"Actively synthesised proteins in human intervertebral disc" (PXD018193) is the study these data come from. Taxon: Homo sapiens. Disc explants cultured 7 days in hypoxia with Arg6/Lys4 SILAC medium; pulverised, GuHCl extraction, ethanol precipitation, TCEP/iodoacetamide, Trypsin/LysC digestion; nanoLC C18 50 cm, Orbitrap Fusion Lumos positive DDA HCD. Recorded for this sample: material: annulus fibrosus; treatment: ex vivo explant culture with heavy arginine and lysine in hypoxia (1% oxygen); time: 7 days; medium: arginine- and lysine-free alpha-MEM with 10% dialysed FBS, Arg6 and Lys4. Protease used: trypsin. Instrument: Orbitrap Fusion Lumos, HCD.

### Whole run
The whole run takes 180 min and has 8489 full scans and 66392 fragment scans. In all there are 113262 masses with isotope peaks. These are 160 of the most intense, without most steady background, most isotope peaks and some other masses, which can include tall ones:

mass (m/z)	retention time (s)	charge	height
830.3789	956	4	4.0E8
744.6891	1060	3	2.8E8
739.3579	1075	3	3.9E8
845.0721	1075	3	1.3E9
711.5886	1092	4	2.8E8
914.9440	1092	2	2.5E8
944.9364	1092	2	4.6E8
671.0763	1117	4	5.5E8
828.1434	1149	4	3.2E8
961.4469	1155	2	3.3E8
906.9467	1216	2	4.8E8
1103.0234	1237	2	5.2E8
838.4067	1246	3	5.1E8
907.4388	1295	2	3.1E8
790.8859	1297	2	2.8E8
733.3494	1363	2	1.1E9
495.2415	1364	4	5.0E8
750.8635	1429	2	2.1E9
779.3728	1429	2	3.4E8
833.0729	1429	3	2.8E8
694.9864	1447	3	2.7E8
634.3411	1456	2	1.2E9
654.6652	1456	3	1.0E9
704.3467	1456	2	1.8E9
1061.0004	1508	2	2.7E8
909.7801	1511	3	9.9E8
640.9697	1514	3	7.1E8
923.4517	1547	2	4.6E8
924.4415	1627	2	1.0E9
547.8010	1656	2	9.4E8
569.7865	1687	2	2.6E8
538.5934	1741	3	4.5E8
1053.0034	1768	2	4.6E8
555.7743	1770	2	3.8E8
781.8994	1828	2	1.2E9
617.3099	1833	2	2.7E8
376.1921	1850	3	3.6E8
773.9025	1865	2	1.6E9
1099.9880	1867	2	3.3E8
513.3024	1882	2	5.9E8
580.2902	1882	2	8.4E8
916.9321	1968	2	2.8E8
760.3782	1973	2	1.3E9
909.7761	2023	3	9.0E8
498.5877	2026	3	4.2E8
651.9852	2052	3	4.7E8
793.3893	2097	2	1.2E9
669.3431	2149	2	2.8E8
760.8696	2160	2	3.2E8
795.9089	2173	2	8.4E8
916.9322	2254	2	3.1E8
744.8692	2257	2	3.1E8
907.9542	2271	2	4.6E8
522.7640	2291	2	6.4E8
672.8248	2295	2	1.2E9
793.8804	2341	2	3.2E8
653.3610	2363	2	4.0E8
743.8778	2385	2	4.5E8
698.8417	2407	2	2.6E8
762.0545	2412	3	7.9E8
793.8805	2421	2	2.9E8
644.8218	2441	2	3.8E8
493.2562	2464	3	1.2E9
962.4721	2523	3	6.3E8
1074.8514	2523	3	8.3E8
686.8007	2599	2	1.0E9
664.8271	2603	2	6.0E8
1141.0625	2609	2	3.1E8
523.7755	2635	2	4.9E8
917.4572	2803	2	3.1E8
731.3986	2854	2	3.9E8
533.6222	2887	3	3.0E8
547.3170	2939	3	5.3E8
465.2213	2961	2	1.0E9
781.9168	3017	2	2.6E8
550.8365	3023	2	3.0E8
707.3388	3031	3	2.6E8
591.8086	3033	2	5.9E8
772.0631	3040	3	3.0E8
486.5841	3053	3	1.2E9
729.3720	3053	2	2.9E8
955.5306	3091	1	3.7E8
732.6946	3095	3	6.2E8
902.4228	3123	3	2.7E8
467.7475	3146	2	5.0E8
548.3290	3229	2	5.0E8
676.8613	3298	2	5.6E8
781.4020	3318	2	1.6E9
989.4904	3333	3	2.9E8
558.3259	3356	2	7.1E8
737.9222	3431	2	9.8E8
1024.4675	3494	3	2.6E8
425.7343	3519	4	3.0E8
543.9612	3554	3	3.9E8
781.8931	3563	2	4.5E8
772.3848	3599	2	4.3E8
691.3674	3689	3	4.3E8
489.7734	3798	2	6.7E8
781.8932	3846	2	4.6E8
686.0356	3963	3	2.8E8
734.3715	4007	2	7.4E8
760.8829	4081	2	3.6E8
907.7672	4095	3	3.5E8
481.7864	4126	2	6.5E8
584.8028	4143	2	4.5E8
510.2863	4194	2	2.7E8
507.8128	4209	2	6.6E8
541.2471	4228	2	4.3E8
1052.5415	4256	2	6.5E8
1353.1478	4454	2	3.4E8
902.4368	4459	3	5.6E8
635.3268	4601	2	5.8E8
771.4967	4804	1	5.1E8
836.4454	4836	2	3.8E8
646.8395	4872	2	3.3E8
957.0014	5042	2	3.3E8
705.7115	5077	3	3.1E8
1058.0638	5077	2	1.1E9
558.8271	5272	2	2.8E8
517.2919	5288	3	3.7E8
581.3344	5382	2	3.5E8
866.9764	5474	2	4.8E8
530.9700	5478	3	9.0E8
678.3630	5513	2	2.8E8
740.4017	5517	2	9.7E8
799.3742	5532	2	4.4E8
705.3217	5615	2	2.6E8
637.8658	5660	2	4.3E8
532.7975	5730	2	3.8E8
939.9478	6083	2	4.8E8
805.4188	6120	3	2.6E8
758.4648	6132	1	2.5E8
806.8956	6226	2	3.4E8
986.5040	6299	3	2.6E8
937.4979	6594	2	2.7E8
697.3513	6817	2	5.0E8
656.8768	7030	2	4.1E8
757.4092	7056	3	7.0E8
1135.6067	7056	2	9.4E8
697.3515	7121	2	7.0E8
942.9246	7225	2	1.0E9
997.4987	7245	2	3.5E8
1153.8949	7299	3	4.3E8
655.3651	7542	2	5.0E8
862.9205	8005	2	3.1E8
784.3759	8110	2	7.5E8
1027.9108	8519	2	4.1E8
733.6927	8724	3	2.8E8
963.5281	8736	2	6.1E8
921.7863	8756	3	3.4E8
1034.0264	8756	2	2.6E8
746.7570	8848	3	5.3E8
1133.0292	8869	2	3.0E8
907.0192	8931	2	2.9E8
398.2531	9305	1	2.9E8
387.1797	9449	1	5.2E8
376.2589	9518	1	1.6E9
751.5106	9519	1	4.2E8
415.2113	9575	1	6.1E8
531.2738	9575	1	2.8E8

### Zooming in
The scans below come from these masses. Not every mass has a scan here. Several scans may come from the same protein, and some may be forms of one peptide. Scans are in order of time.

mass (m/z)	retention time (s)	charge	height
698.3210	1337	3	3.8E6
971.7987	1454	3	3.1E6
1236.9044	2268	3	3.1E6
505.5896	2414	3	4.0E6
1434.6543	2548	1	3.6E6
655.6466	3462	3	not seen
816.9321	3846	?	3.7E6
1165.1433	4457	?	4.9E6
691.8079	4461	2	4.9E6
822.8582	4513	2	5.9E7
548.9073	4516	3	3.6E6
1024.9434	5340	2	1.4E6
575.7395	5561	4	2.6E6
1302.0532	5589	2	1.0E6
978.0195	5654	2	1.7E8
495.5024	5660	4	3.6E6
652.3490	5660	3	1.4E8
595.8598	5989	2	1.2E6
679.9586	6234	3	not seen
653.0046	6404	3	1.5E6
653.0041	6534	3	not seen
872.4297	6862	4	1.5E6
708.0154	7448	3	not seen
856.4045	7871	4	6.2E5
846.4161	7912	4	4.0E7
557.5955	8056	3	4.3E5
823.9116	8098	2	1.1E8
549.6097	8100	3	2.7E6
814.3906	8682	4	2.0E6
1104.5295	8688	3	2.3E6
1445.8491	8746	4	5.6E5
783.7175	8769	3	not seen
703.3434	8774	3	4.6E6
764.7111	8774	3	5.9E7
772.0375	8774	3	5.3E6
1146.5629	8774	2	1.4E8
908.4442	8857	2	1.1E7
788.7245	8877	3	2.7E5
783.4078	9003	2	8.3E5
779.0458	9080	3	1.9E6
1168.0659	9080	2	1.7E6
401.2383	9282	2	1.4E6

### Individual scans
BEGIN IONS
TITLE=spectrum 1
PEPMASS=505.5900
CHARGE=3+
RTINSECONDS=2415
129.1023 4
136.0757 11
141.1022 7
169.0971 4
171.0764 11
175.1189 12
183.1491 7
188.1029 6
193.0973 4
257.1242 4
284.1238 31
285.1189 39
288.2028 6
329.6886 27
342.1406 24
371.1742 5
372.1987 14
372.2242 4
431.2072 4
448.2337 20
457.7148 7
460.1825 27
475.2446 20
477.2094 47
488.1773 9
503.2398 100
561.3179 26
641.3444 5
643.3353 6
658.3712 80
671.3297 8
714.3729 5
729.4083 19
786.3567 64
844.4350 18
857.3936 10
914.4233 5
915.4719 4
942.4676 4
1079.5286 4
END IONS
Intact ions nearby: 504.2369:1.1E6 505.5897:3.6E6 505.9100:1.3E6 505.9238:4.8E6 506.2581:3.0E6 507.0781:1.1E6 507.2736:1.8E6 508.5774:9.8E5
Explained peaks: b4 (503.24) | y5 (658.37) | b7 (786.36) | int(PAD) (284.12) | y5²⁺ (329.69) | y4 (561.32) | y3 (448.23) | a4 (475.24) | y6 (729.41) | y7 (844.44) | b3 (372.20) | y1 (175.12) | b8 (857.39) | b6 (671.33) | int(PA-CO) (141.10) | a6 (643.34) | y2 (288.20) | y5-NH3 (641.34) | int(PLC[+57.0215]) (371.17) | int(PA) (169.10) | y8 (915.47) | y3-NH3 (431.21)
Plausible peptides: {"[+57.0215]-RSAMPADAPLC[+57.0215]LR": "medium, 70%"}

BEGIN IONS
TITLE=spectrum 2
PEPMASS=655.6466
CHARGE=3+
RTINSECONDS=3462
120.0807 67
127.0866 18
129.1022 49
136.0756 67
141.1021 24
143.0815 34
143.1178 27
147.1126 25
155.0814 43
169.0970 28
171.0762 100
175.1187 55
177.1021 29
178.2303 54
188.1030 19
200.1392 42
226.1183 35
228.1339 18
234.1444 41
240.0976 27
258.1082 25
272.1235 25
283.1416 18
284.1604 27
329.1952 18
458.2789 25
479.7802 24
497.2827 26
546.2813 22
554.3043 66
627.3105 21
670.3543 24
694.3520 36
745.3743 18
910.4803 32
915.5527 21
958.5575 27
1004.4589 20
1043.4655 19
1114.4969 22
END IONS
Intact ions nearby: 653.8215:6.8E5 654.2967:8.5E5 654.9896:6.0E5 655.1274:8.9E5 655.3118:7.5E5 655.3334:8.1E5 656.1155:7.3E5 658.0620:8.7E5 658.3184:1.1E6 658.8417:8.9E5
Explained peaks: imm(Y) (136.08) | imm(F) (120.08) | y1-H2O (129.10) | y2 (234.14) | y1 (147.11) | y6 (670.35) | b9 (1004.46)
Plausible peptides: {"[+57.0215]-ANSHFATAFYQHLADSK": "very low, 15%", "ANSH[+57.0215]FATAFYQHLADSK": "very low, 15%"}

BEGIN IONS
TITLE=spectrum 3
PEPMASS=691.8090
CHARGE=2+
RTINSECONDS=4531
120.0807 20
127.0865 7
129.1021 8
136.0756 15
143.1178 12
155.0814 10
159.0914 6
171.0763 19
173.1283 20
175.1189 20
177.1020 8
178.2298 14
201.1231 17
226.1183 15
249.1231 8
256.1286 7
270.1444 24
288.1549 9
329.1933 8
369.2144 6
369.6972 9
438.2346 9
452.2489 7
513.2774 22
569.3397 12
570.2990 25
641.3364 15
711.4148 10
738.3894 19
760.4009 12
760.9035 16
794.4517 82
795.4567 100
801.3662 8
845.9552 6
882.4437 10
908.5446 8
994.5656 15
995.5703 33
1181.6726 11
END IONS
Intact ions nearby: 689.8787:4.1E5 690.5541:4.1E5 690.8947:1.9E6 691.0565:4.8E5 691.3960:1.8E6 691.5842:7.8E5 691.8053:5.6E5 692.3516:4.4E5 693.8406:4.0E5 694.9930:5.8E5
Explained peaks: y5 (513.28) | imm(F) (120.08) | y1 (175.12) | y8 (801.37) | a2 (249.12)
Plausible peptides: {"EFFSAGC[+57.0215]APGSPR": "low, 60%"}

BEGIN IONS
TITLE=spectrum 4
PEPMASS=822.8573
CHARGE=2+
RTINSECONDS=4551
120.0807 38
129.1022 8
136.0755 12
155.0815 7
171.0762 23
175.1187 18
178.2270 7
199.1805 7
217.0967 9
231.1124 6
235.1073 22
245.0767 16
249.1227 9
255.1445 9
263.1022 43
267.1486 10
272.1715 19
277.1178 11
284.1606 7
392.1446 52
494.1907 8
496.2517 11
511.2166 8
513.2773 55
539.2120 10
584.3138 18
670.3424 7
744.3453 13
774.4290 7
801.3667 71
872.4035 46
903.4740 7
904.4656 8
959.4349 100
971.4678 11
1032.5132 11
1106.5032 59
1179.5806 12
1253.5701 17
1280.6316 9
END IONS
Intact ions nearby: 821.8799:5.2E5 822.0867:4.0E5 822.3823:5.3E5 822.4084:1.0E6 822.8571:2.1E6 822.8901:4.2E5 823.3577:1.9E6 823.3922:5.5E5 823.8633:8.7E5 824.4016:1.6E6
Explained peaks: y10 (959.43) | y8 (801.37) | y11 (1106.50) | y5 (513.28) | b3 (392.14) | y9 (872.40) | b2 (263.10) | imm(F) (120.08) | a2 (235.11) | y2 (272.17) | y1 (175.12) | y6 (584.31) | y12 (1253.57) | int(DE) (245.08) | y7 (744.35) | int(EF) (277.12) | y5-NH3 (496.25) | b4 (539.21) | y2-NH3 (255.14) | int(EF-CO) (249.12) | a4 (511.22) | int(PG) (155.08)
Plausible peptides: {"FDEFFSAGC[+57.0215]APGSPR": "high, 99%"}

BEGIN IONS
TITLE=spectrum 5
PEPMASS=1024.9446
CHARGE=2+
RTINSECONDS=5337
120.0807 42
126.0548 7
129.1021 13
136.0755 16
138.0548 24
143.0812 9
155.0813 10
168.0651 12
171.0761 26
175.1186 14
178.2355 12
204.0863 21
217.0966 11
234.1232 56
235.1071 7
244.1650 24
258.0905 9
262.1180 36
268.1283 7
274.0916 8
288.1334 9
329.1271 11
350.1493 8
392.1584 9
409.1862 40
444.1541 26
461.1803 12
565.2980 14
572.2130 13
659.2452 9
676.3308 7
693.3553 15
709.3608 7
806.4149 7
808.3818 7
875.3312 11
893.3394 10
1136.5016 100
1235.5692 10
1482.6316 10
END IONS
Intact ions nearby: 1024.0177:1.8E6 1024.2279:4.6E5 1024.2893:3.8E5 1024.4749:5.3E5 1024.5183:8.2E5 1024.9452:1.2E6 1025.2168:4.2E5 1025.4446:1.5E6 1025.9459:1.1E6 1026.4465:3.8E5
Explained peaks: y10 (1136.50) | a2 (234.12) | imm(F) (120.08) | b3 (409.19) | b2 (262.12) | int(PC[+57.0215]AD) (444.15) | y2 (244.17) | y6 (693.36) | y5 (565.30) | y1-H2O (129.10) | int(PC[+57.0215]ADQ) (572.21) | int(PC[+57.0215]A) (329.13) | int(FS-H2O) (217.10) | y11 (1235.57) | y13 (1482.63) | int(PC[+57.0215]ADQS) (659.25) | int(PC[+57.0215]) (258.09) | b3-NH3 (392.16) | y6-NH3 (676.33) | y7 (808.38) | int(FS) (235.11)
Plausible peptides: {"NFFSASC[+57.0215]VPC[+57.0215]ADQSSFPK": "high, 99%"}

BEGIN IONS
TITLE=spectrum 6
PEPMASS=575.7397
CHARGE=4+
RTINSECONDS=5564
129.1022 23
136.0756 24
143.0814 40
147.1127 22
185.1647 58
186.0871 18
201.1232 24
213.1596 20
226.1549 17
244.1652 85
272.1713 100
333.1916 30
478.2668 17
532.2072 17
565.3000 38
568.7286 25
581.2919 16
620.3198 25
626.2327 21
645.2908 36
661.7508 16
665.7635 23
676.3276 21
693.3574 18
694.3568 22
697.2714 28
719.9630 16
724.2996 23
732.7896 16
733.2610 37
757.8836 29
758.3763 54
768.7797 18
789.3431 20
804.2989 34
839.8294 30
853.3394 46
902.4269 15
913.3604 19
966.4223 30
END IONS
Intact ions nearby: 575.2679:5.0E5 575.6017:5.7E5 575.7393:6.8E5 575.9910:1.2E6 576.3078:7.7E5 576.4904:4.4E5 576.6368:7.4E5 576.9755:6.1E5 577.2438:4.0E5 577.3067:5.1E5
Explained peaks: y2 (244.17) | b2 (143.08) | y5 (565.30) | y15²⁺ (839.83) | y1-H2O (129.10) | y1 (147.11) | y6-NH3 (676.33) | y16²⁺ (913.36) | y6 (693.36) | y4 (478.27) | y2-H2O (226.15)
Plausible peptides: {"AAANFFSASC[+57.0215]VPC[+57.0215]ADQSSFPK with a calcium ion in place of two protons (+37.947 Da); the site is not settled": "low, 40%"}

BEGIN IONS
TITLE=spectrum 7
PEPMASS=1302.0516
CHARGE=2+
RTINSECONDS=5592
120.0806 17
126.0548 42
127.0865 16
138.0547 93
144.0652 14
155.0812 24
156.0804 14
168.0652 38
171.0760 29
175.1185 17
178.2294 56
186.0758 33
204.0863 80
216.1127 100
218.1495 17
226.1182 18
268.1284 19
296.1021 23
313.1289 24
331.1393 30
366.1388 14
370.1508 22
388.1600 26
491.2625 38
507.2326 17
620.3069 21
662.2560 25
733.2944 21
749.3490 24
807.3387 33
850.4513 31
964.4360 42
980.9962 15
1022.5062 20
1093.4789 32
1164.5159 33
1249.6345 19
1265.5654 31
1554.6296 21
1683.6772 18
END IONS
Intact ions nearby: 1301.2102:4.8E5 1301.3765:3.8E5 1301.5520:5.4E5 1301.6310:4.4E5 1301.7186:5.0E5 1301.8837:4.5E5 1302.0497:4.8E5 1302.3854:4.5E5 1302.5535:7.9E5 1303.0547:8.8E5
Explained peaks: a1 (216.11) | y8 (964.44) | y4 (491.26) | y10 (1164.52) | b8 (807.34) | y9 (1093.48) | y11 (1265.57) | b2 (331.14) | b3 (388.16) | y6 (749.35) | b2-H2O (313.13) | b3-H2O (370.15) | y13 (1554.63) | y5 (620.31) | y14 (1683.68) | imm(F) (120.08) | y2 (218.15)
Plausible peptides: {"[+57.0215]-WSGFSGGAIEC[+57.0215]ETAENTEEC[+57.0215]IAK": "medium, 75%"}

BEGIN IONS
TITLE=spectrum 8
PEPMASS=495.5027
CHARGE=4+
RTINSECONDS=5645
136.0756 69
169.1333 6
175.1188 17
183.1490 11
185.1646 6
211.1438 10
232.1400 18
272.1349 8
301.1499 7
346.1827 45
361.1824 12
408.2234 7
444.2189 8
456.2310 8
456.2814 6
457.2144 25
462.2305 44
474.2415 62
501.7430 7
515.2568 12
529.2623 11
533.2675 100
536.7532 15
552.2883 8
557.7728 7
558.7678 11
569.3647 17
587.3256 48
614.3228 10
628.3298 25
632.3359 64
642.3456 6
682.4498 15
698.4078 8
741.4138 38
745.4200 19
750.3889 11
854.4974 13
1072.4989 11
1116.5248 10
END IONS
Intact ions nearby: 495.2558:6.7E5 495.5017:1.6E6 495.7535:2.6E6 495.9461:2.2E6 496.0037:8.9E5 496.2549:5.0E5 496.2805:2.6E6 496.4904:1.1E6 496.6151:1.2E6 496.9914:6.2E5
Explained peaks: imm(Y) (136.08) | y4 (474.24) | y5 (587.33) | y3 (346.18) | int(YLQG) (462.23) | y4-NH3 (457.21) | y1 (175.12) | a2 (183.15) | y6 (750.39) | b10 (1116.52) | b2 (211.14) | y2-NH3 (272.13) | y4-H2O (456.23) | int(PPVN) (408.22)
Plausible peptides: {"IPPVNTNLENLYLQGNR + an aluminium ion in place of three protons (+23.958 Da) (site open)": "low, 40%"}

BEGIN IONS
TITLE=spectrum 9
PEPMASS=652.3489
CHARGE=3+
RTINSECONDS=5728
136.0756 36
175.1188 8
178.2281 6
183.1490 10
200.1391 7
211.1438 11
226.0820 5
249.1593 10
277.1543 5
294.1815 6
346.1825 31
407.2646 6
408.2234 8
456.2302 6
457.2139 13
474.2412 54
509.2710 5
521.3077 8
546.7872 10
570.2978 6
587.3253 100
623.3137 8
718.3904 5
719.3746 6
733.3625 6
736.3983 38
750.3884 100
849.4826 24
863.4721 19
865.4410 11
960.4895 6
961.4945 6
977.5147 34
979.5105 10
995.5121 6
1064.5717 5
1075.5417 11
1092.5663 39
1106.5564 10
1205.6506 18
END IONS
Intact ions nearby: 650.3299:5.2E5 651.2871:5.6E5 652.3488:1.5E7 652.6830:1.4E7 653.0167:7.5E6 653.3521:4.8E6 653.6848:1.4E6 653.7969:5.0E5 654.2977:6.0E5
Explained peaks: y6 (750.39) | y5 (587.33) | y4 (474.24) | b10 (1092.57) | b7 (736.40) | imm(Y) (136.08) | y8 (977.51) | y3 (346.18) | b8 (849.48) | y7 (863.47) | b11 (1205.65) | y4-NH3 (457.21) | b10-NH3 (1075.54) | b2 (211.14) | int(LY-CO) (249.16) | y9 (1106.56) | a2 (183.15) | y1 (175.12) | int(PPVNTN) (623.31) | b5 (521.31) | int(PPVN) (408.22) | y6-NH3 (733.36) | b7-NH3 (719.37) | b4 (407.26) | b9-NH3 (961.49) | y5-NH3 (570.30) | int(PPV) (294.18) | y4-H2O (456.23) | y8-NH3 (960.49) | int(LY) (277.15) | a10 (1064.57) | int(PPVNT) (509.27) | b7-H2O (718.39)
Plausible peptides: {"IPPVNTNLENLYLQGNR": "high, 98%"}

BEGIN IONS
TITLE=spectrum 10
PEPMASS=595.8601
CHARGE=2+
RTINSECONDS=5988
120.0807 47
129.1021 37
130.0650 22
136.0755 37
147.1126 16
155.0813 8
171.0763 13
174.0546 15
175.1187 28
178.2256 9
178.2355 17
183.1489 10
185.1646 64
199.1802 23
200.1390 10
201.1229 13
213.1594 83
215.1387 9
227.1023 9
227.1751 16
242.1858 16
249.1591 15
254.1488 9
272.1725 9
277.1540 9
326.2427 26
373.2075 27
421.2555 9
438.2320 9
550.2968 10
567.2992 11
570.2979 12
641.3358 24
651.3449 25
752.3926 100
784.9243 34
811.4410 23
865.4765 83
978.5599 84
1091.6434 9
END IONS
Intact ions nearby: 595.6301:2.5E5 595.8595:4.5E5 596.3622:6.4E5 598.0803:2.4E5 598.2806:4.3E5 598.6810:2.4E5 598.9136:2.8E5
Explained peaks: y6 (752.39) | y8 (978.56) | y7 (865.48) | b2 (213.16) | a2 (185.16) | imm(F) (120.08) | y1 (175.12) | b3 (326.24) | y5 (651.34) | int(LL-CO) (199.18) | int(LL) (227.18) | y4 (550.30) | int(LT) (215.14) | y3 (421.26) | y9 (1091.64)
Plausible peptides: {"VLLLTTEVFR": "high, 99%"}

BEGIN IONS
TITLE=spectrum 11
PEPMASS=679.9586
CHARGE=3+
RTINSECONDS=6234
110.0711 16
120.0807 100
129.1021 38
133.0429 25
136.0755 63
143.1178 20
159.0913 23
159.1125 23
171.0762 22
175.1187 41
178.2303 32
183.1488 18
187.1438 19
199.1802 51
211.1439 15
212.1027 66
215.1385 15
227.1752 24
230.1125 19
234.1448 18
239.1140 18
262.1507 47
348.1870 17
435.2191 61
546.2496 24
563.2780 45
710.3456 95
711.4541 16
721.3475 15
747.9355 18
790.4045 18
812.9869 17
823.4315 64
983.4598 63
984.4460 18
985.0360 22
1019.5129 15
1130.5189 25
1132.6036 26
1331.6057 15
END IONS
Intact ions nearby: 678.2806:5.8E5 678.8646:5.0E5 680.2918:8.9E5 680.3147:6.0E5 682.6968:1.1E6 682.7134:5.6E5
Explained peaks: imm(F) (120.08) | y6 (710.35) | b2-H2O (212.10) | y7 (823.43) | y8 (983.46) | y4 (435.22) | y5 (563.28) | y1-H2O (129.10) | imm(C(cam)) (133.04) | y9 (1130.52) | y5-NH3 (546.25) | b2 (230.11) | y2 (234.14) | y3 (348.19) | y11 (1331.61)
Plausible peptides: {"[+43.0058]-SVTDC[+57.0215]TSNFC[+57.0215]LFQSNSK": "fairly high, 85%"}

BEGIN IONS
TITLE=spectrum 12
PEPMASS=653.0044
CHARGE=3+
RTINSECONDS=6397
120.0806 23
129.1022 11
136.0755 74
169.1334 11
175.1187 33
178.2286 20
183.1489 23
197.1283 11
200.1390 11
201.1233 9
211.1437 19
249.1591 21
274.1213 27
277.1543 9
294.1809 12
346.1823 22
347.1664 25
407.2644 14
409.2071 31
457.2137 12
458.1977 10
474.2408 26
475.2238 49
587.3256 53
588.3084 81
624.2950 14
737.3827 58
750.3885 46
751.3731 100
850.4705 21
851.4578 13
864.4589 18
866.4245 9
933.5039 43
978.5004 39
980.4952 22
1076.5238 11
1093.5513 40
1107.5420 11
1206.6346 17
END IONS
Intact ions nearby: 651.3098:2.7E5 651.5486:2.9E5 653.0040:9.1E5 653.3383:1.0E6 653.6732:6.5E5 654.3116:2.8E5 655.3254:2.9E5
Against scan 9, this peptide measures about 1.97 Da heavier. The peaks in common include that scan's b2, b4 and y1.
Explained peaks: y6 (751.37) | y5 (588.31) | imm(Y) (136.08) | b7 (737.38) | y4 (475.22) | b10 (1093.55) | y8 (978.50) | y1 (175.12) | y3 (347.17) | a2 (183.15) | b8 (850.47) | int(LY-CO) (249.16) | b2 (211.14) | y7 (864.46) | b11 (1206.63) | int(PPVNTN[+0.9840]) (624.30) | b4 (407.26) | y4-H2O (457.21) | int(PPV) (294.18) | int(PV) (197.13) | int(PV-CO) (169.13) | y9 (1107.54) | b10-NH3 (1076.52) | y4-NH3 (458.20) | int(LY) (277.15)
Plausible peptides: {"IPPVNTN[+0.9840]LENLYLQGN[+0.9840]R": "low, 55%", "IPPVN[+0.9840]TNLENLYLQGN[+0.9840]R": "very low, 25%", "IPPVNTN[+0.9840]LENLYLQ[+0.9840]GNR": "very low, 10%"}

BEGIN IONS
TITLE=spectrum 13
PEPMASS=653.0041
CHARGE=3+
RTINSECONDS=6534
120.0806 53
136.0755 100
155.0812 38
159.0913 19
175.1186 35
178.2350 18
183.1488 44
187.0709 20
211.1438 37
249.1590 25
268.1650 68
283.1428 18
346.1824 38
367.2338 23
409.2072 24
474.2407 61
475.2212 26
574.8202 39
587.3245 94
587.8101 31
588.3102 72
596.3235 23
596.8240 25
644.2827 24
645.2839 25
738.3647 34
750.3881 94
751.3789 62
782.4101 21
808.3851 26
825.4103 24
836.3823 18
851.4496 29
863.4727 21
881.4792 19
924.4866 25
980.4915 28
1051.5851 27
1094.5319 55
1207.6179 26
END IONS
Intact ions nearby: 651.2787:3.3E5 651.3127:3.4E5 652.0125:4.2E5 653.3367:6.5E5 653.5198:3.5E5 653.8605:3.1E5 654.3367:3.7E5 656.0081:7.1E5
Relative to scan 9, this peptide measures about 1.97 Da heavier. The peaks in common include scan 9's b2, y1, y3, y4, y5, y6 and y7. Moved by the same mass: scan 9's b7 to 738.36, b8 to 851.45, b10 to 1094.53, b11 to 1207.62.
Explained peaks: imm(Y) (136.08) | y5 (587.32) | y6 (750.39) | y4 (474.24) | b10 (1094.53) | a2 (183.15) | y3 (346.18) | b2 (211.14) | y1 (175.12) | b7 (738.36) | b8 (851.45) | b9 (980.49) | b11 (1207.62) | y14²⁺ (825.41) | int(PPVN[+0.9840]) (409.21) | y7 (863.47)
Plausible peptides: {"IPPVN[+0.9840]TN[+0.9840]LENLYLQGNR": "fairly high, 95%"}

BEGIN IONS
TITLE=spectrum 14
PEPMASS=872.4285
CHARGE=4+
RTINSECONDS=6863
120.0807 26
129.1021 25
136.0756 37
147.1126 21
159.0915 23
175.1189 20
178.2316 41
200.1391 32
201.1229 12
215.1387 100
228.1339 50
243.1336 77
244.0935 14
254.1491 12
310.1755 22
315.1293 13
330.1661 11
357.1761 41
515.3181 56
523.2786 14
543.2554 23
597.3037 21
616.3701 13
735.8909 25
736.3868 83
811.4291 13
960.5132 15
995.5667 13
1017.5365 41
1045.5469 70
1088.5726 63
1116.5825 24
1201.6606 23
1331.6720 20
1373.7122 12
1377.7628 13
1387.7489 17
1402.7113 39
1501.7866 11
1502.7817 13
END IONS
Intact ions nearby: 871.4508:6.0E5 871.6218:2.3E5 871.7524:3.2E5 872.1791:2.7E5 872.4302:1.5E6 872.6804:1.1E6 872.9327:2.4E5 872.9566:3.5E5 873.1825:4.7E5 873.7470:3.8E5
Explained peaks: a2 (215.14) | b2 (243.13) | y8 (1045.55) | int(LN) (228.13) | int(LAN[+0.9840]G) (357.18) | y12 (1402.71) | imm(Y) (136.08) | int(LN-CO) (200.14) | y1-H2O (129.10) | y9 (1116.58) | imm(W) (159.09) | y2 (310.18) | y4 (597.30) | y1 (147.11) | y11 (1331.67) | int(AN[+0.9840]G) (244.09) | y8²⁺ (523.28) | y13+i (1502.78) | y6 (811.43) | int(SL) (201.12) | b3 (330.17) | y13 (1501.79)
Plausible peptides: {"IESSSASLAN[+0.9840]GHTLDLNC[+57.0215]LVASQAPHTITWYK at M+1": "medium, 70%", "IESSSASLANGHTLDLN[+0.9840]C[+57.0215]LVASQAPHTITWYK at M+1": "very low, 15%"}

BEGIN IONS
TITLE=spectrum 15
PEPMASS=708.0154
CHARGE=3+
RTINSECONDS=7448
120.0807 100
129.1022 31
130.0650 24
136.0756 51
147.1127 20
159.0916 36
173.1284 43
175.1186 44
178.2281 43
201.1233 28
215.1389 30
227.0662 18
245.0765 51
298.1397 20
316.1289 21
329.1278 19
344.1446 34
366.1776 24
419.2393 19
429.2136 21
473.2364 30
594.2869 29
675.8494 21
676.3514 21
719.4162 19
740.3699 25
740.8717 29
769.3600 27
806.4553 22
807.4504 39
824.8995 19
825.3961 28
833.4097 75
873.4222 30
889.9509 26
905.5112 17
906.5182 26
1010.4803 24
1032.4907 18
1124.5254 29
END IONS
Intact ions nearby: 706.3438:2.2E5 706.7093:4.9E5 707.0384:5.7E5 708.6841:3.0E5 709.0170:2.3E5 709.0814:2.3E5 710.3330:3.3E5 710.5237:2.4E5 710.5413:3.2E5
Explained peaks: imm(F) (120.08) | y13²⁺ (833.41) | b2 (245.08) | imm(W) (159.09) | b3 (344.14) | y1-H2O (129.10) | y7 (873.42) | y12²⁺+i (740.87) | y9 (1124.53) | y13-NH3²⁺+i (825.40) | y14²⁺ (889.95) | y12²⁺ (740.37) | y8 (1010.48) | int(IWE) (429.21) | int(WE) (316.13) | y11²⁺+i (676.35) | y11²⁺ (675.85) | y1 (147.11) | y13-NH3²⁺ (824.90) | b2-H2O (227.07)
Plausible peptides: {"EDVIWELLNHAQEH[+57.0215]FGK": "low, 60%", "EDVIWELLNHAQE[+57.0215]HFGK": "very low, 10%"}

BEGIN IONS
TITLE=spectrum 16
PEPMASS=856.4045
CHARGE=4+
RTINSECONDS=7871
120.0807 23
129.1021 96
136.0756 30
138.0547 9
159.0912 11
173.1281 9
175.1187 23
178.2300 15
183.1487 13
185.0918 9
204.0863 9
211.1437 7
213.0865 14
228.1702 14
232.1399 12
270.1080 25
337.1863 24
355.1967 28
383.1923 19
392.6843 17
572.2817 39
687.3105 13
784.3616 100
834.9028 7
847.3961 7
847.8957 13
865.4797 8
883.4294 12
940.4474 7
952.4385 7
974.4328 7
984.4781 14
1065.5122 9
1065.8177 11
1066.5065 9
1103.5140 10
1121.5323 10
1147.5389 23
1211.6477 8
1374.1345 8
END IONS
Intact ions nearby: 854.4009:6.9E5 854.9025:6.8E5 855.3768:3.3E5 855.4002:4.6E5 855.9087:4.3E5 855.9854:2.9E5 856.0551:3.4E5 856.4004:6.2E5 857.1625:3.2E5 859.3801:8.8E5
Explained peaks: y6 (784.36) | y4 (572.28) | imm(Y) (136.08) | int(GLPS) (355.20) | int(PDG) (270.11) | y9 (1147.54) | y1 (175.12) | imm(F) (120.08) | int(PDGL) (383.19) | y6²⁺ (392.68) | b2 (228.17) | y8 (984.48) | int(PD) (213.09) | y5 (687.31) | y7 (883.43) | y27³⁺ (1065.82) | int(PS) (185.09) | b9 (865.48) | b2-NH3 (211.14) | b22³⁺ (847.40)
Plausible peptides: {"KVPDGLPSALEQLYM[+15.9949]EHNNVYTVPDSYFR, carrying an aluminium ion in place of three protons (+23.958 Da) at an undetermined site": "low, 40%"}

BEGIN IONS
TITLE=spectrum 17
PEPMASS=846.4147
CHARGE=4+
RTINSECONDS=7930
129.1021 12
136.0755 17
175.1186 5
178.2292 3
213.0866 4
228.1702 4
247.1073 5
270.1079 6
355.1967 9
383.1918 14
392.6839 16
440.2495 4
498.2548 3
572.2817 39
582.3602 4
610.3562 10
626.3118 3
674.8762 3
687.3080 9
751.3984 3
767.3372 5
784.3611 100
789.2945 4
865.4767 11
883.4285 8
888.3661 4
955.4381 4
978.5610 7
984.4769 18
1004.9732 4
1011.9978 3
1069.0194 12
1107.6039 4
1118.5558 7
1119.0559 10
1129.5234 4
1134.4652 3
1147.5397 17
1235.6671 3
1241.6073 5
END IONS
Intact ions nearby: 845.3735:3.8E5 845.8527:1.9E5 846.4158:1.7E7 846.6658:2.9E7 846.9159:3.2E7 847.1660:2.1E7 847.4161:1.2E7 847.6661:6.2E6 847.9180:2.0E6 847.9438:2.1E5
Explained peaks: y6 (784.36) | y4 (572.28) | y8 (984.48) | imm(Y) (136.08) | y9 (1147.54) | y6²⁺ (392.68) | int(PDGL) (383.19) | b19²⁺ (1069.02) | b9 (865.48) | b20²⁺+i (1119.06) | b6 (610.36) | y5 (687.31) | int(GLPS) (355.20) | y7 (883.43) | b20²⁺ (1118.56) | b10 (978.56) | int(PDG) (270.11) | y1 (175.12) | y6-NH3 (767.34) | b22-H2O²⁺ (1241.61) | int(PD) (213.09) | y9-H2O (1129.52) | b11 (1107.60) | b2 (228.17) | b4 (440.25) | a6 (582.36) | b13²⁺ (674.88) | b12 (1235.67) | int(PSALEQ) (626.31) | int(PSALE) (498.25) | b18²⁺ (1012.00)
Plausible peptides: {"KVPDGLPSALEQLYMEHNNVYTVPDSYFR": "high, 99%"}

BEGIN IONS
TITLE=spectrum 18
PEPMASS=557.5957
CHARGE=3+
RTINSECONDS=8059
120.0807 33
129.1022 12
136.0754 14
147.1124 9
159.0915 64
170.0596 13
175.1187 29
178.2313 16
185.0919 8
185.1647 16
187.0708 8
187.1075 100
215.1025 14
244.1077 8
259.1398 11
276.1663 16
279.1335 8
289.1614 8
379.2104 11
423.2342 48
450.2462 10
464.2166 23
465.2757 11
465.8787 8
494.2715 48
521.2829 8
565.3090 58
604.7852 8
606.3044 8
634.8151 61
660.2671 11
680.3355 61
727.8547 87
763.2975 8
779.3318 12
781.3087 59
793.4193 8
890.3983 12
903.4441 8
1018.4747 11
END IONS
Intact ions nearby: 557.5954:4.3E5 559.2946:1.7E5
Explained peaks: a2 (187.11) | imm(W) (159.09) | y6 (680.34) | b7 (781.31) | y5 (565.31) | y3 (423.23) | y4 (494.27) | imm(F) (120.08) | y1 (175.12) | y2 (276.17) | b2 (215.10) | y2-NH3 (259.14) | int(DA) (187.07) | int(WG) (244.11) | y7 (793.42) | b7-H2O (763.30)
Plausible peptides: {"DVWGIEGPIDAAFTR, carrying an aluminium ion in place of three protons (+23.958 Da) at an undetermined site": "fairly high, 90%"}

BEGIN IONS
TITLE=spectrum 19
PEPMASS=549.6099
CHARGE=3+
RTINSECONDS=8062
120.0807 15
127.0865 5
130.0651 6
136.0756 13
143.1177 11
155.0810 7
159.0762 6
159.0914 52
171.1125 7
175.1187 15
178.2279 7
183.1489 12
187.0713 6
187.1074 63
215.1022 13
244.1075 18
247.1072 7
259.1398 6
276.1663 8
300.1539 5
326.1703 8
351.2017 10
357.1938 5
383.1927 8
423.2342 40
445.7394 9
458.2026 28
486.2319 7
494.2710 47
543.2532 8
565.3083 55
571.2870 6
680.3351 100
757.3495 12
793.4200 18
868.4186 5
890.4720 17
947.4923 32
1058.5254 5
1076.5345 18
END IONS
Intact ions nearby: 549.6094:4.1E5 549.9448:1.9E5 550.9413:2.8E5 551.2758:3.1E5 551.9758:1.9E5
Relative to scan 18, the neutral mass is about 23.96 Da lighter. The peaks in common include that scan's b2, y1, y2, y3, y4, y5, y6 and y7. Shifted by that mass: that scan's b7 to 757.35.
Explained peaks: y6 (680.34) | a2 (187.11) | y5 (565.31) | imm(W) (159.09) | y4 (494.27) | y3 (423.23) | y9 (947.49) | b4 (458.20) | y7 (793.42) | y10 (1076.53) | int(WG) (244.11) | y8 (890.47) | y1 (175.12) | imm(F) (120.08) | b2 (215.10) | b7 (757.35) | int(GI-CO) (143.12) | y8²⁺ (445.74) | int(PID) (326.17) | int(GPID) (383.19) | y2 (276.17) | int(GP) (155.08) | int(GI) (171.11) | int(WGIE) (486.23) | b5 (571.29) | int(EG) (187.07) | y2-NH3 (259.14) | int(EG-CO) (159.08) | int(GP-CO) (127.09) | y10-H2O (1058.53) | int(GIE) (300.15) | int(WGI) (357.19)
Plausible peptides: {"DVWGIEGPIDAAFTR": "high, 99%"}

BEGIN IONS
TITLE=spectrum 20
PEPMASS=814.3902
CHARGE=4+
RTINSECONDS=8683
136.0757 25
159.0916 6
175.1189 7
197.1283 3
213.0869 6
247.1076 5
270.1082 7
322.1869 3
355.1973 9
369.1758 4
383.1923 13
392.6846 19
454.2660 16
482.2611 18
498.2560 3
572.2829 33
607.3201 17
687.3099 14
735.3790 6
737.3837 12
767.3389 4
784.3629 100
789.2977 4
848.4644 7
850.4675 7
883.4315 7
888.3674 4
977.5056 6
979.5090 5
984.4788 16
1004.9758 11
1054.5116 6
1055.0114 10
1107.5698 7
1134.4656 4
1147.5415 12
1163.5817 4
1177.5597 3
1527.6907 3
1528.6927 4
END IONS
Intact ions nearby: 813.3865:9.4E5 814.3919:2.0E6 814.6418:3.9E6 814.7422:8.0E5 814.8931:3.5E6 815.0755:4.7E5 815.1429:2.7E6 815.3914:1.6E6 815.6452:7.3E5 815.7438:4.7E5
Against scan 17, this peptide measures about 128.10 Da lighter. Shared peaks include that scan's y1, y4, y5, y6, y6²⁺, y7, y8 and y9. Shifted by that mass: scan 17's b6 to 482.26 (b5 here), b9 to 737.38 (b8 here), b10 to 850.47 (b9 here), b11 to 979.51 (b10 here), b12 to 1107.57 (b11 here).
Explained peaks: y6 (784.36) | y4 (572.28) | imm(Y) (136.08) | y6²⁺ (392.68) | b5 (482.26) | a5 (454.27) | y8 (984.48) | y5 (687.31) | int(PDGL) (383.19) | b8 (737.38) | y9 (1147.54) | b18²⁺ (1004.98) | b19²⁺+i (1055.01) | int(GLPS) (355.20) | y7 (883.43) | b9 (850.47) | b11 (1107.57) | y1 (175.12) | int(PDG) (270.11) | b19²⁺ (1054.51) | int(PD) (213.09) | b10 (979.51) | b4 (369.18) | y6-NH3 (767.34) | y2 (322.19) | b2 (197.13) | int(PSALE) (498.26) | b21-H2O²⁺ (1177.56)
Plausible peptides: {"VPDGLPSALEQLYMEHNNVYTVPDSYFR": "high, 99%"}

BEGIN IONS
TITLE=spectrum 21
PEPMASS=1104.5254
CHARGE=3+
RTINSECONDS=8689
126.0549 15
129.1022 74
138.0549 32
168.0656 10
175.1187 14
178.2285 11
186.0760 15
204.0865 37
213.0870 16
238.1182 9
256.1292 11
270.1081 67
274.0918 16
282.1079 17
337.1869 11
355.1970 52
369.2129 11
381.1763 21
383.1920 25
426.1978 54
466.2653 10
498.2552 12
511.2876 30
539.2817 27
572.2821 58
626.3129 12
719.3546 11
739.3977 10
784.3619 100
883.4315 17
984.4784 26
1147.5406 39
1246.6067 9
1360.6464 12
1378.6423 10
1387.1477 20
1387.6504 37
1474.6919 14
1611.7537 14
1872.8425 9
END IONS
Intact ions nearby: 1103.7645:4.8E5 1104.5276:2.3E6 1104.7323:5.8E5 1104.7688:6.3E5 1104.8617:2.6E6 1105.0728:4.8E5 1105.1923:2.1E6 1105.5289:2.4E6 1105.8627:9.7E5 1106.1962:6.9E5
Explained peaks: y6 (784.36) | a1 (129.10) | int(PDG) (270.11) | y4 (572.28) | b4 (426.20) | int(GLPS) (355.20) | y9 (1147.54) | y23²⁺+i (1387.65) | a5 (511.29) | b5 (539.28) | y8 (984.48) | int(PDGL) (383.19) | y23²⁺ (1387.15) | y7 (883.43) | int(PD) (213.09) | y1 (175.12) | y13 (1611.75) | y12 (1474.69) | int(PSALEQ) (626.31) | y11 (1360.65) | int(PSALE) (498.26) | int(PSA) (256.13) | int(LPSA) (369.21) | y23-NH3²⁺ (1378.64) | y10 (1246.61) | int(PSA-H2O) (238.12)
Plausible peptides: {"[+57.0215]-VPDGLPSALEQLYMEHNNVYTVPDSYFR": "very low, 35%"}

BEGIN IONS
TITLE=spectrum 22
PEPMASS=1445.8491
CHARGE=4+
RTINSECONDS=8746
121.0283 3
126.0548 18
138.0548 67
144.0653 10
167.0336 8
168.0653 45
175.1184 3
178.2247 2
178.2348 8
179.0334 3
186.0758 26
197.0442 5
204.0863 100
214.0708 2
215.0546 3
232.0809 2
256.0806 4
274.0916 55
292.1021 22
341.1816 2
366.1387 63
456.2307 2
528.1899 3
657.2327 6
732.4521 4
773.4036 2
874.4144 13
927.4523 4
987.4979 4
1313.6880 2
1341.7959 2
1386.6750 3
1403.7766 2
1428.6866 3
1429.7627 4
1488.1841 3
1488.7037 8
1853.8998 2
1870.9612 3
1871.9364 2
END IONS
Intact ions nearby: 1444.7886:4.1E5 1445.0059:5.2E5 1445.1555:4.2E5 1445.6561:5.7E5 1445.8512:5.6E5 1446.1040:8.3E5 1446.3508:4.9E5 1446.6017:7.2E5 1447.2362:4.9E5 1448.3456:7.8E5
Explained peaks: no assignments
Plausible peptides: no confident match

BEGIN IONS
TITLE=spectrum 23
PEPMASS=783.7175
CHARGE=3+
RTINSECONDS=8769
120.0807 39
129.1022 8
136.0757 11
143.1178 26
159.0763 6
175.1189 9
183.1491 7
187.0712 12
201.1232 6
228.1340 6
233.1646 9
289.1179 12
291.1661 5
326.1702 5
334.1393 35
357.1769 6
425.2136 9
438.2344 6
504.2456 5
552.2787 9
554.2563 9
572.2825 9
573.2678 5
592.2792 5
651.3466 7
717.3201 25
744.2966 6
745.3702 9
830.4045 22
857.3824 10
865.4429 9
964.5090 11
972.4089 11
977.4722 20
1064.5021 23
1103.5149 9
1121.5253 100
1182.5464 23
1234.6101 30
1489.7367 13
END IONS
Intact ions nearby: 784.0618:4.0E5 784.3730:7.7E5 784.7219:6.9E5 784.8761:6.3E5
Explained peaks: no assignments
Plausible peptides: unidentified

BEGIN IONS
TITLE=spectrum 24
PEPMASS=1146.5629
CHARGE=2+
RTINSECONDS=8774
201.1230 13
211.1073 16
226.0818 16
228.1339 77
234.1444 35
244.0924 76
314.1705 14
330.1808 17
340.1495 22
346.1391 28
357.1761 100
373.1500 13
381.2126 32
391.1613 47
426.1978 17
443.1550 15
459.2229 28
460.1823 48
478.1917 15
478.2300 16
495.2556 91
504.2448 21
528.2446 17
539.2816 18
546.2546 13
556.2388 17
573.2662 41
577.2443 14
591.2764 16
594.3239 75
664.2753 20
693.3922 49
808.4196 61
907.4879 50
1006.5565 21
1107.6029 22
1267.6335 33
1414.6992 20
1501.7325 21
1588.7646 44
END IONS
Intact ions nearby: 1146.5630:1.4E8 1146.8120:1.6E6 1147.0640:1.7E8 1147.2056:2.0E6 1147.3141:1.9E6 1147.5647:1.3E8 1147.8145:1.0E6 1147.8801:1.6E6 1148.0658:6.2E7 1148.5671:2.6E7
Explained peaks: b3 (357.18) | y4 (495.26) | b2 (228.13) | int(NE) (244.09) | y5 (594.32) | y7 (808.42) | y8 (907.49) | y6 (693.39) | int(NEF) (391.16) | y14 (1588.76) | b5-H2O (573.27) | y2 (234.14) | y11 (1267.63) | y3 (381.21) | y10 (1107.60) | b3-NH3 (340.15) | y13 (1501.73) | b4 (504.24) | y9 (1006.56) | y12 (1414.70) | b2-NH3 (211.11) | b5 (591.28) | int(NE-H2O) (226.08) | y4-NH3 (478.23) | int(NEFS) (478.19) | int(VVD) (314.17) | int(SI) (201.12) | int(NEF-H2O) (373.15)
Plausible peptides: {"INEFSISSFC[+57.0215]TVVDVVNFSK": "high, 99%"}

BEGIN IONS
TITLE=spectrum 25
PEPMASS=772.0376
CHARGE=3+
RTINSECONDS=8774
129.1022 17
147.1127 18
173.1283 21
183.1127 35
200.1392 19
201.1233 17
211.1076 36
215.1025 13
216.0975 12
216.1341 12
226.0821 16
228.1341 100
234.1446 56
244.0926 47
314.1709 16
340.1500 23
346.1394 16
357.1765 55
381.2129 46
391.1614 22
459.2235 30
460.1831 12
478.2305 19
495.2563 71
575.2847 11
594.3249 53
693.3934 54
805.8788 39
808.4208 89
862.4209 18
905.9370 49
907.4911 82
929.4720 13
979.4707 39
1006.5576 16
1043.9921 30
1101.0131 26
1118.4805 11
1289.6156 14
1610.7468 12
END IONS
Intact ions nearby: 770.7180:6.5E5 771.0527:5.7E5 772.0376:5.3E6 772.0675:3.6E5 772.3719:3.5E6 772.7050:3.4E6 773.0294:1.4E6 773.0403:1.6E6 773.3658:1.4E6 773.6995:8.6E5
Explained peaks: no assignments
Plausible peptides: none found

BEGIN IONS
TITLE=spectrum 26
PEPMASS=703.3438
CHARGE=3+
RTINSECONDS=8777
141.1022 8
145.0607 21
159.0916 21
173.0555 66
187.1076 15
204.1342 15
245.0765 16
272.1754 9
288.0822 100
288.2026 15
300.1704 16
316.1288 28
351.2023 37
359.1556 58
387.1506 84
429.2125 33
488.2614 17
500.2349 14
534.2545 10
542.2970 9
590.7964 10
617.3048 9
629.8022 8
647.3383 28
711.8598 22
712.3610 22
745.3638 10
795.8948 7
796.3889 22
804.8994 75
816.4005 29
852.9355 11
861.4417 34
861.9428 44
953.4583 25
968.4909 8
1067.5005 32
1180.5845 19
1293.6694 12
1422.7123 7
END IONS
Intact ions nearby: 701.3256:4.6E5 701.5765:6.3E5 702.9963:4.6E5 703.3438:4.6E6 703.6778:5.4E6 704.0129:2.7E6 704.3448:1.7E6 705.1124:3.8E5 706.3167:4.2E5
Explained peaks: b2 (288.08) | b3 (387.15) | y13²⁺ (804.90) | b1 (173.06) | a3 (359.16) | y14²⁺+i (861.94) | y3 (351.20) | y14²⁺ (861.44) | int(IWE) (429.21) | y9 (1067.50) | y7 (816.40) | int(WE) (316.13) | y11²⁺ (647.34) | y8 (953.46) | y12²⁺+i (712.36) | y13-NH3²⁺ (796.39) | y12²⁺ (711.86) | a1 (145.06) | imm(W) (159.09) | y10 (1180.58) | y4 (488.26) | int(IW) (300.17) | y2 (204.13) | y2-NH3 (187.11) | b4 (500.23) | y11 (1293.67) | y14-NH3²⁺ (852.94) | y9²⁺ (534.25) | y6 (745.36) | y10²⁺ (590.80) | y5 (617.30) | int(IW-CO) (272.18) | int(IWEL) (542.30) | y16²⁺ (968.49) | y13-H2O²⁺ (795.89) | y12 (1422.71)
Plausible peptides: {"[+43.0058]-EDVIWELLNHAQEHFGK": "fairly high, 90%"}

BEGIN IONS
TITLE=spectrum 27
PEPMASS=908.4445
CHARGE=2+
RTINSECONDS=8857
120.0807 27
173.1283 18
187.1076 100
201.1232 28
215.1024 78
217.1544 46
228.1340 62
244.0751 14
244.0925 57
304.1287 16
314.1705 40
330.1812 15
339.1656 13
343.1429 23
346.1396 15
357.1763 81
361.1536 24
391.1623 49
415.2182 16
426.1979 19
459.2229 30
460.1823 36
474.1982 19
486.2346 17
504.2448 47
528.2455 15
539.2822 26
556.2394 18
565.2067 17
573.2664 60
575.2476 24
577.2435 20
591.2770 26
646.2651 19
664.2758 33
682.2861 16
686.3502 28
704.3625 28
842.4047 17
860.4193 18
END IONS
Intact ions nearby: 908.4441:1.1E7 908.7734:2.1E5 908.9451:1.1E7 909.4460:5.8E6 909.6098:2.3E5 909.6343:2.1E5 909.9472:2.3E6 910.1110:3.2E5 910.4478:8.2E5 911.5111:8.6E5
Against scan 24, this peptide measures about 476.24 Da lighter. The peaks in common include that scan's b2, b3, b4 and b5. Moved by the same mass: scan 24's y6 to 217.15 (y2 here).
Explained peaks: b3 (357.18) | b2 (228.13) | b5-H2O (573.27) | int(NEF) (391.16) | b4 (504.24) | y2 (217.15) | y3-H2O (314.17) | b6-H2O (686.35) | b6 (704.36) | imm(F) (120.08) | b5 (591.28) | int(C[+57.0215]TV) (361.15) | int(C[+57.0215]TV-H2O) (343.14) | b8-H2O (860.42) | b4-H2O (486.23) | int(TVVD) (415.22) | b3-H2O (339.17)
Plausible peptides: {"INEFSISSFC[+57.0215]TVVDVV": "fairly high, 90%"}

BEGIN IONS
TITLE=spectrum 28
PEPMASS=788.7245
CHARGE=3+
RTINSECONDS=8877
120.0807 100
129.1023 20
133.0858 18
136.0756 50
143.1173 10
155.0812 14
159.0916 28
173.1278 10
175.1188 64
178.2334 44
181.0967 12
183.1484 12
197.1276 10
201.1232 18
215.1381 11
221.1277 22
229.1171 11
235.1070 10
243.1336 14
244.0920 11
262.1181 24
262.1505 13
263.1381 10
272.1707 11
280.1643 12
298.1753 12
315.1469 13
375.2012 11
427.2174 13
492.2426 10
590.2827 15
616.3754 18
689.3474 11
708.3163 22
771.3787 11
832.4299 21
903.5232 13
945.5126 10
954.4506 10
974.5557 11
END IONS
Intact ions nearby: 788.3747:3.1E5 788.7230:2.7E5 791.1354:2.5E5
Explained peaks: imm(F) (120.08) | y1 (175.12) | b2 (262.12) | y6 (616.38) | y9 (903.52) | y10 (974.56) | b3 (375.20)
Plausible peptides: {"[+43.0058]-AFLEVNEEGSEAAASTVISIAGR": "very low, 35%"}

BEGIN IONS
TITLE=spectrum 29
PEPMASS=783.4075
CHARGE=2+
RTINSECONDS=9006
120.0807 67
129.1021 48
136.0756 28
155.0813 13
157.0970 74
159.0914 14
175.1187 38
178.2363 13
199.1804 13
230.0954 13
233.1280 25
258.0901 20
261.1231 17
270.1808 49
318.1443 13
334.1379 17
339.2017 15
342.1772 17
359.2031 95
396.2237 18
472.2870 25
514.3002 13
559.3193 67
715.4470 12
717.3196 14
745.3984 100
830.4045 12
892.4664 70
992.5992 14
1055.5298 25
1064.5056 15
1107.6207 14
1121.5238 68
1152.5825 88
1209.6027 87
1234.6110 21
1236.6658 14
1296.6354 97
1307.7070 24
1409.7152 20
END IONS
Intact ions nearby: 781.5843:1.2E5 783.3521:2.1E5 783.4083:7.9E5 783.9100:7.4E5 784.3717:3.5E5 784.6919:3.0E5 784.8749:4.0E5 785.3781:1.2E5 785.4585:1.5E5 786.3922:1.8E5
Explained peaks: y6 (745.40) | y11 (1296.64) | y3 (359.20) | y9 (1152.58) | y10 (1209.60) | b1 (157.10) | y7 (892.47) | y5 (559.32) | imm(F) (120.08) | b2 (270.18) | a1 (129.10) | y1 (175.12) | imm(Y) (136.08) | y8 (1055.53) | y4 (472.29) | int(PY-CO) (233.13) | y12 (1409.72) | b4-H2O (396.22) | y3-NH3 (342.18) | int(PY) (261.12) | b3-H2O (339.20) | imm(W) (159.09) | int(GP) (155.08) | int(GPY) (318.14)
Plausible peptides: {"[+43.0058]-LLSGPYFWSLPSR": "fairly high, 85%"}

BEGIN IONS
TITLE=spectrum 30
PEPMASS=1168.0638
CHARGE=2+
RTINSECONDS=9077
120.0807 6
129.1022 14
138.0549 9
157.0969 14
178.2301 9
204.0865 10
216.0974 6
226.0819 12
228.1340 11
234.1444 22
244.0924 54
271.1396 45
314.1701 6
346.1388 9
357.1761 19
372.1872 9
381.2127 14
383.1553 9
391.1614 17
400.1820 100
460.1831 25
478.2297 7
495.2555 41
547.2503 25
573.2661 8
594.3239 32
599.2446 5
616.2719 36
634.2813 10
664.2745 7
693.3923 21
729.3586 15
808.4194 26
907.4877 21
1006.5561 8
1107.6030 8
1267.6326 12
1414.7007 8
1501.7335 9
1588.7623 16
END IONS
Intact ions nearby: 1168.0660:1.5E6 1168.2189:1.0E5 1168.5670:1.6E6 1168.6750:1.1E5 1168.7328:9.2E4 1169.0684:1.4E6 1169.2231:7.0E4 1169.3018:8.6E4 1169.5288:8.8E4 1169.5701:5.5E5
Relative to scan 24, this peptide measures about 43.00 Da heavier. Shared peaks include that scan's y7, y8, y9, y10, y11, y12, y13 and y14. Shifted by that mass: scan 24's b2 to 271.14, b3 to 400.18, b4 to 547.25, b5 to 634.28.
Explained peaks: b3 (400.18) | int(NE) (244.09) | b2 (271.14) | y4 (495.26) | b5-H2O (616.27) | y5 (594.32) | y7 (808.42) | b4 (547.25) | y2 (234.14) | y8 (907.49) | y6 (693.39) | int(NEF) (391.16) | y14 (1588.76) | b6-H2O (729.36) | y3 (381.21) | b1 (157.10) | a1 (129.10) | y11 (1267.63) | int(NE-H2O) (226.08) | b5 (634.28) | b3-NH3 (383.16) | y13 (1501.73) | a3 (372.19) | y10 (1107.60) | y12 (1414.70) | y9 (1006.56) | y4-NH3 (478.23) | int(NE-CO) (216.10) | imm(F) (120.08) | int(VVD) (314.17)
Plausible peptides: {"[+43.0058]-INEFSISSFC[+57.0215]TVVDVVNFSK": "fairly high, 90%"}

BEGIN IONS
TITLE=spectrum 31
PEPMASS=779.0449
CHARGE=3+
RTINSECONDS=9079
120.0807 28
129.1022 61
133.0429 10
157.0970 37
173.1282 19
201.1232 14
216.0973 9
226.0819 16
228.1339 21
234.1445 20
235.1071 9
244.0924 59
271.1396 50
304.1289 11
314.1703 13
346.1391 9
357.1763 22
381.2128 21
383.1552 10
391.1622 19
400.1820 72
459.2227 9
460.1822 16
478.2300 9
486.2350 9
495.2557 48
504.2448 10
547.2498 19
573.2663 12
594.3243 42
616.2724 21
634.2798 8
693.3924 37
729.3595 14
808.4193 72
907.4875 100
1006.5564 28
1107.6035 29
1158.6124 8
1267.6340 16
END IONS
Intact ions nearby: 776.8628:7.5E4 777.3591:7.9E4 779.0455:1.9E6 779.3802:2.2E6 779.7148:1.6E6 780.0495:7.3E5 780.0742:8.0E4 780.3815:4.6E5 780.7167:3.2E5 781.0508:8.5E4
Same neutral mass as scan 30, at another charge and at about the same time. The peaks in common include scan 30's y4, y5, y6, y7, y8, y9, y10 and y11.
Explained peaks: y8 (907.49) | y7 (808.42) | b3 (400.18) | a1 (129.10) | int(NE) (244.09) | b2 (271.14) | y4 (495.26) | y5 (594.32) | b1 (157.10) | y6 (693.39) | y10 (1107.60) | y9 (1006.56) | imm(F) (120.08) | b5-H2O (616.27) | y3 (381.21) | y2 (234.14) | int(SI-CO) (173.13) | int(NEF) (391.16) | b4 (547.25) | y11 (1267.63) | int(NE-H2O) (226.08) | int(SI) (201.12) | b6-H2O (729.36) | int(VVD) (314.17) | b3-NH3 (383.16) | imm(C(cam)) (133.04) | int(FS) (235.11) | y4-NH3 (478.23) | int(NE-CO) (216.10) | b5 (634.28)
Plausible peptides: {"[+43.0058]-INEFSISSFC[+57.0215]TVVDVVNFSK": "fairly high, 90%"}

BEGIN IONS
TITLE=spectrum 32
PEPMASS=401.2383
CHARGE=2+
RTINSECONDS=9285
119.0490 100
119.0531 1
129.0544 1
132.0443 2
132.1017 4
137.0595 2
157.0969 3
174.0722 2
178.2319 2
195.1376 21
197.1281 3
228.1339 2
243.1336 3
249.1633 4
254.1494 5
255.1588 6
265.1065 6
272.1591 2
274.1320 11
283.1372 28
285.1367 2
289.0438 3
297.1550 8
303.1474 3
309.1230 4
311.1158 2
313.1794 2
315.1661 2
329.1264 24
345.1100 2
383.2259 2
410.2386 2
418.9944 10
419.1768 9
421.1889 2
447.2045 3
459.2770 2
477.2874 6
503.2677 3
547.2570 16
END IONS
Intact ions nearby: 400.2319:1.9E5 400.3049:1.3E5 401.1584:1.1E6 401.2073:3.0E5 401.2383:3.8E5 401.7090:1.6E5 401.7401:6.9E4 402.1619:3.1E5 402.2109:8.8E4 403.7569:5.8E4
Explained peaks: b3-H2O (297.16) | y1 (132.10) | y2-H2O (243.13) | b1 (157.10) | b2 (228.13) | b4-H2O (410.24) | b3 (315.17)
Plausible peptides: {"[+43.0058]-LASLIEI": "low, 40%"}

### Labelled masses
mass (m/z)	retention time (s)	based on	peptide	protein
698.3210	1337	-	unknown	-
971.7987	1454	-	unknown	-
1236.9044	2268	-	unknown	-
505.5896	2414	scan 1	[+57.0215]-RSAMPADAPLC[+57.0215]LR (uncertain)	FMOD, if the peptide is right
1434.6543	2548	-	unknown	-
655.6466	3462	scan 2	[+57.0215]-ANSHFATAFYQHLADSK (only a guess)	SERPINC1 of Bos taurus, a contaminant, if the peptide is right
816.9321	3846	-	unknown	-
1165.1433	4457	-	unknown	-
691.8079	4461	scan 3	EFFSAGC[+57.0215]APGSPR (uncertain)	TF of Bos taurus, a contaminant, if the peptide is right
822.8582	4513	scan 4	FDEFFSAGC[+57.0215]APGSPR	TF of Bos taurus, a contaminant
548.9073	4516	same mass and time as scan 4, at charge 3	FDEFFSAGC[+57.0215]APGSPR	TF of Bos taurus, a contaminant
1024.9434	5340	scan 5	NFFSASC[+57.0215]VPC[+57.0215]ADQSSFPK	TF of Bos taurus, a contaminant
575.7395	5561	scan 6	AAANFFSASC[+57.0215]VPC[+57.0215]ADQSSFPK, carrying a calcium ion in place of two protons (+37.947 Da) at an undetermined site (only a guess)	TF of Bos taurus, a contaminant, if the peptide is right
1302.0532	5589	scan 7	[+57.0215]-WSGFSGGAIEC[+57.0215]ETAENTEEC[+57.0215]IAK (uncertain)	TF of Bos taurus, a contaminant, if the peptide is right
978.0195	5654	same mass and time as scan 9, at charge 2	IPPVNTNLENLYLQGNR	FMOD
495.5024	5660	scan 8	IPPVNTNLENLYLQGNR + an aluminium ion in place of three protons (+23.958 Da) (site open) (only a guess)	FMOD, if the peptide is right
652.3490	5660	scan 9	IPPVNTNLENLYLQGNR	FMOD
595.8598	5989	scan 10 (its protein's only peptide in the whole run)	VLLLTTEVFR	ANGPTL5 (rests on one peptide)
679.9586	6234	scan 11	[+43.0058]-SVTDC[+57.0215]TSNFC[+57.0215]LFQSNSK	TF of Bos taurus, a contaminant
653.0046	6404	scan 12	IPPVNTN[+0.9840]LENLYLQGN[+0.9840]R (site uncertain)	FMOD
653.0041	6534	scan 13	IPPVN[+0.9840]TN[+0.9840]LENLYLQGNR	FMOD
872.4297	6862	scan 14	IESSSASLAN[+0.9840]GHTLDLNC[+57.0215]LVASQAPHTITWYK at M+1 (uncertain)	HSPG2
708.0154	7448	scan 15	EDVIWELLNHAQEH[+57.0215]FGK (uncertain)	TF of Bos taurus, a contaminant, if the peptide is right
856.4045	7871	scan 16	KVPDGLPSALEQLYM[+15.9949]EHNNVYTVPDSYFR and an aluminium ion in place of three protons (+23.958 Da), position not fixed by the fragments (only a guess)	FMOD, if the peptide is right
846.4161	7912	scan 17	KVPDGLPSALEQLYMEHNNVYTVPDSYFR	FMOD
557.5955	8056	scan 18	DVWGIEGPIDAAFTR and an aluminium ion in place of three protons (+23.958 Da), position not fixed by the fragments	VTN
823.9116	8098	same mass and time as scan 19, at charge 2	DVWGIEGPIDAAFTR	VTN
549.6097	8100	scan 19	DVWGIEGPIDAAFTR	VTN
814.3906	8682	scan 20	VPDGLPSALEQLYMEHNNVYTVPDSYFR	FMOD
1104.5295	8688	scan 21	[+57.0215]-VPDGLPSALEQLYMEHNNVYTVPDSYFR (only a guess)	FMOD, if the peptide is right
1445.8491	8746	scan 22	unknown	-
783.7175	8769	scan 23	unknown	-
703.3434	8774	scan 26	[+43.0058]-EDVIWELLNHAQEHFGK	TF of Bos taurus, a contaminant
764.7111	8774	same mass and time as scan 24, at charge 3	INEFSISSFC[+57.0215]TVVDVVNFSK	FMOD
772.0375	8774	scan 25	unknown	-
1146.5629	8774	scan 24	INEFSISSFC[+57.0215]TVVDVVNFSK	FMOD
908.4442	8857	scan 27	INEFSISSFC[+57.0215]TVVDVV	FMOD
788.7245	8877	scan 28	[+43.0058]-AFLEVNEEGSEAAASTVISIAGR (only a guess)	SERPINC1 of Bos taurus, a contaminant, if the peptide is right
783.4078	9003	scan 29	[+43.0058]-LLSGPYFWSLPSR	HSPG2
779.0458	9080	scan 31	[+43.0058]-INEFSISSFC[+57.0215]TVVDVVNFSK	FMOD
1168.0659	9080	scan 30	[+43.0058]-INEFSISSFC[+57.0215]TVVDVVNFSK	FMOD
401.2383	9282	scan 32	[+43.0058]-LASLIEI (only a guess)	FMOD (or a close relative), if the peptide is right

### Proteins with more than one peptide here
- Scans 4, 5, 11 and 26: 4 peptides of Serotransferrin (TF, Q29443, Bos taurus), a common contaminant. These scans cover residues 170-187, 283-299, 499-513 and 637-653 of its 704 residues. Scans 3, 6, 7 and 15 may belong here too.
- Scans 9, 12, 13, 17, 20, 24, 27, 30 and 31: 5 peptides of Fibromodulin (FMOD, Q06828). These scans cover residues 237-265 and 308-344 of its 376 residues. Scans 1, 8, 16, 21 and 32 may belong here too.
- Scans 14 and 29: 2 peptides of Basement membrane-specific heparan sulfate proteoglycan core protein (HSPG2, P98160). These scans cover residues 984-996 and 2538-2569 of its 4391 residues.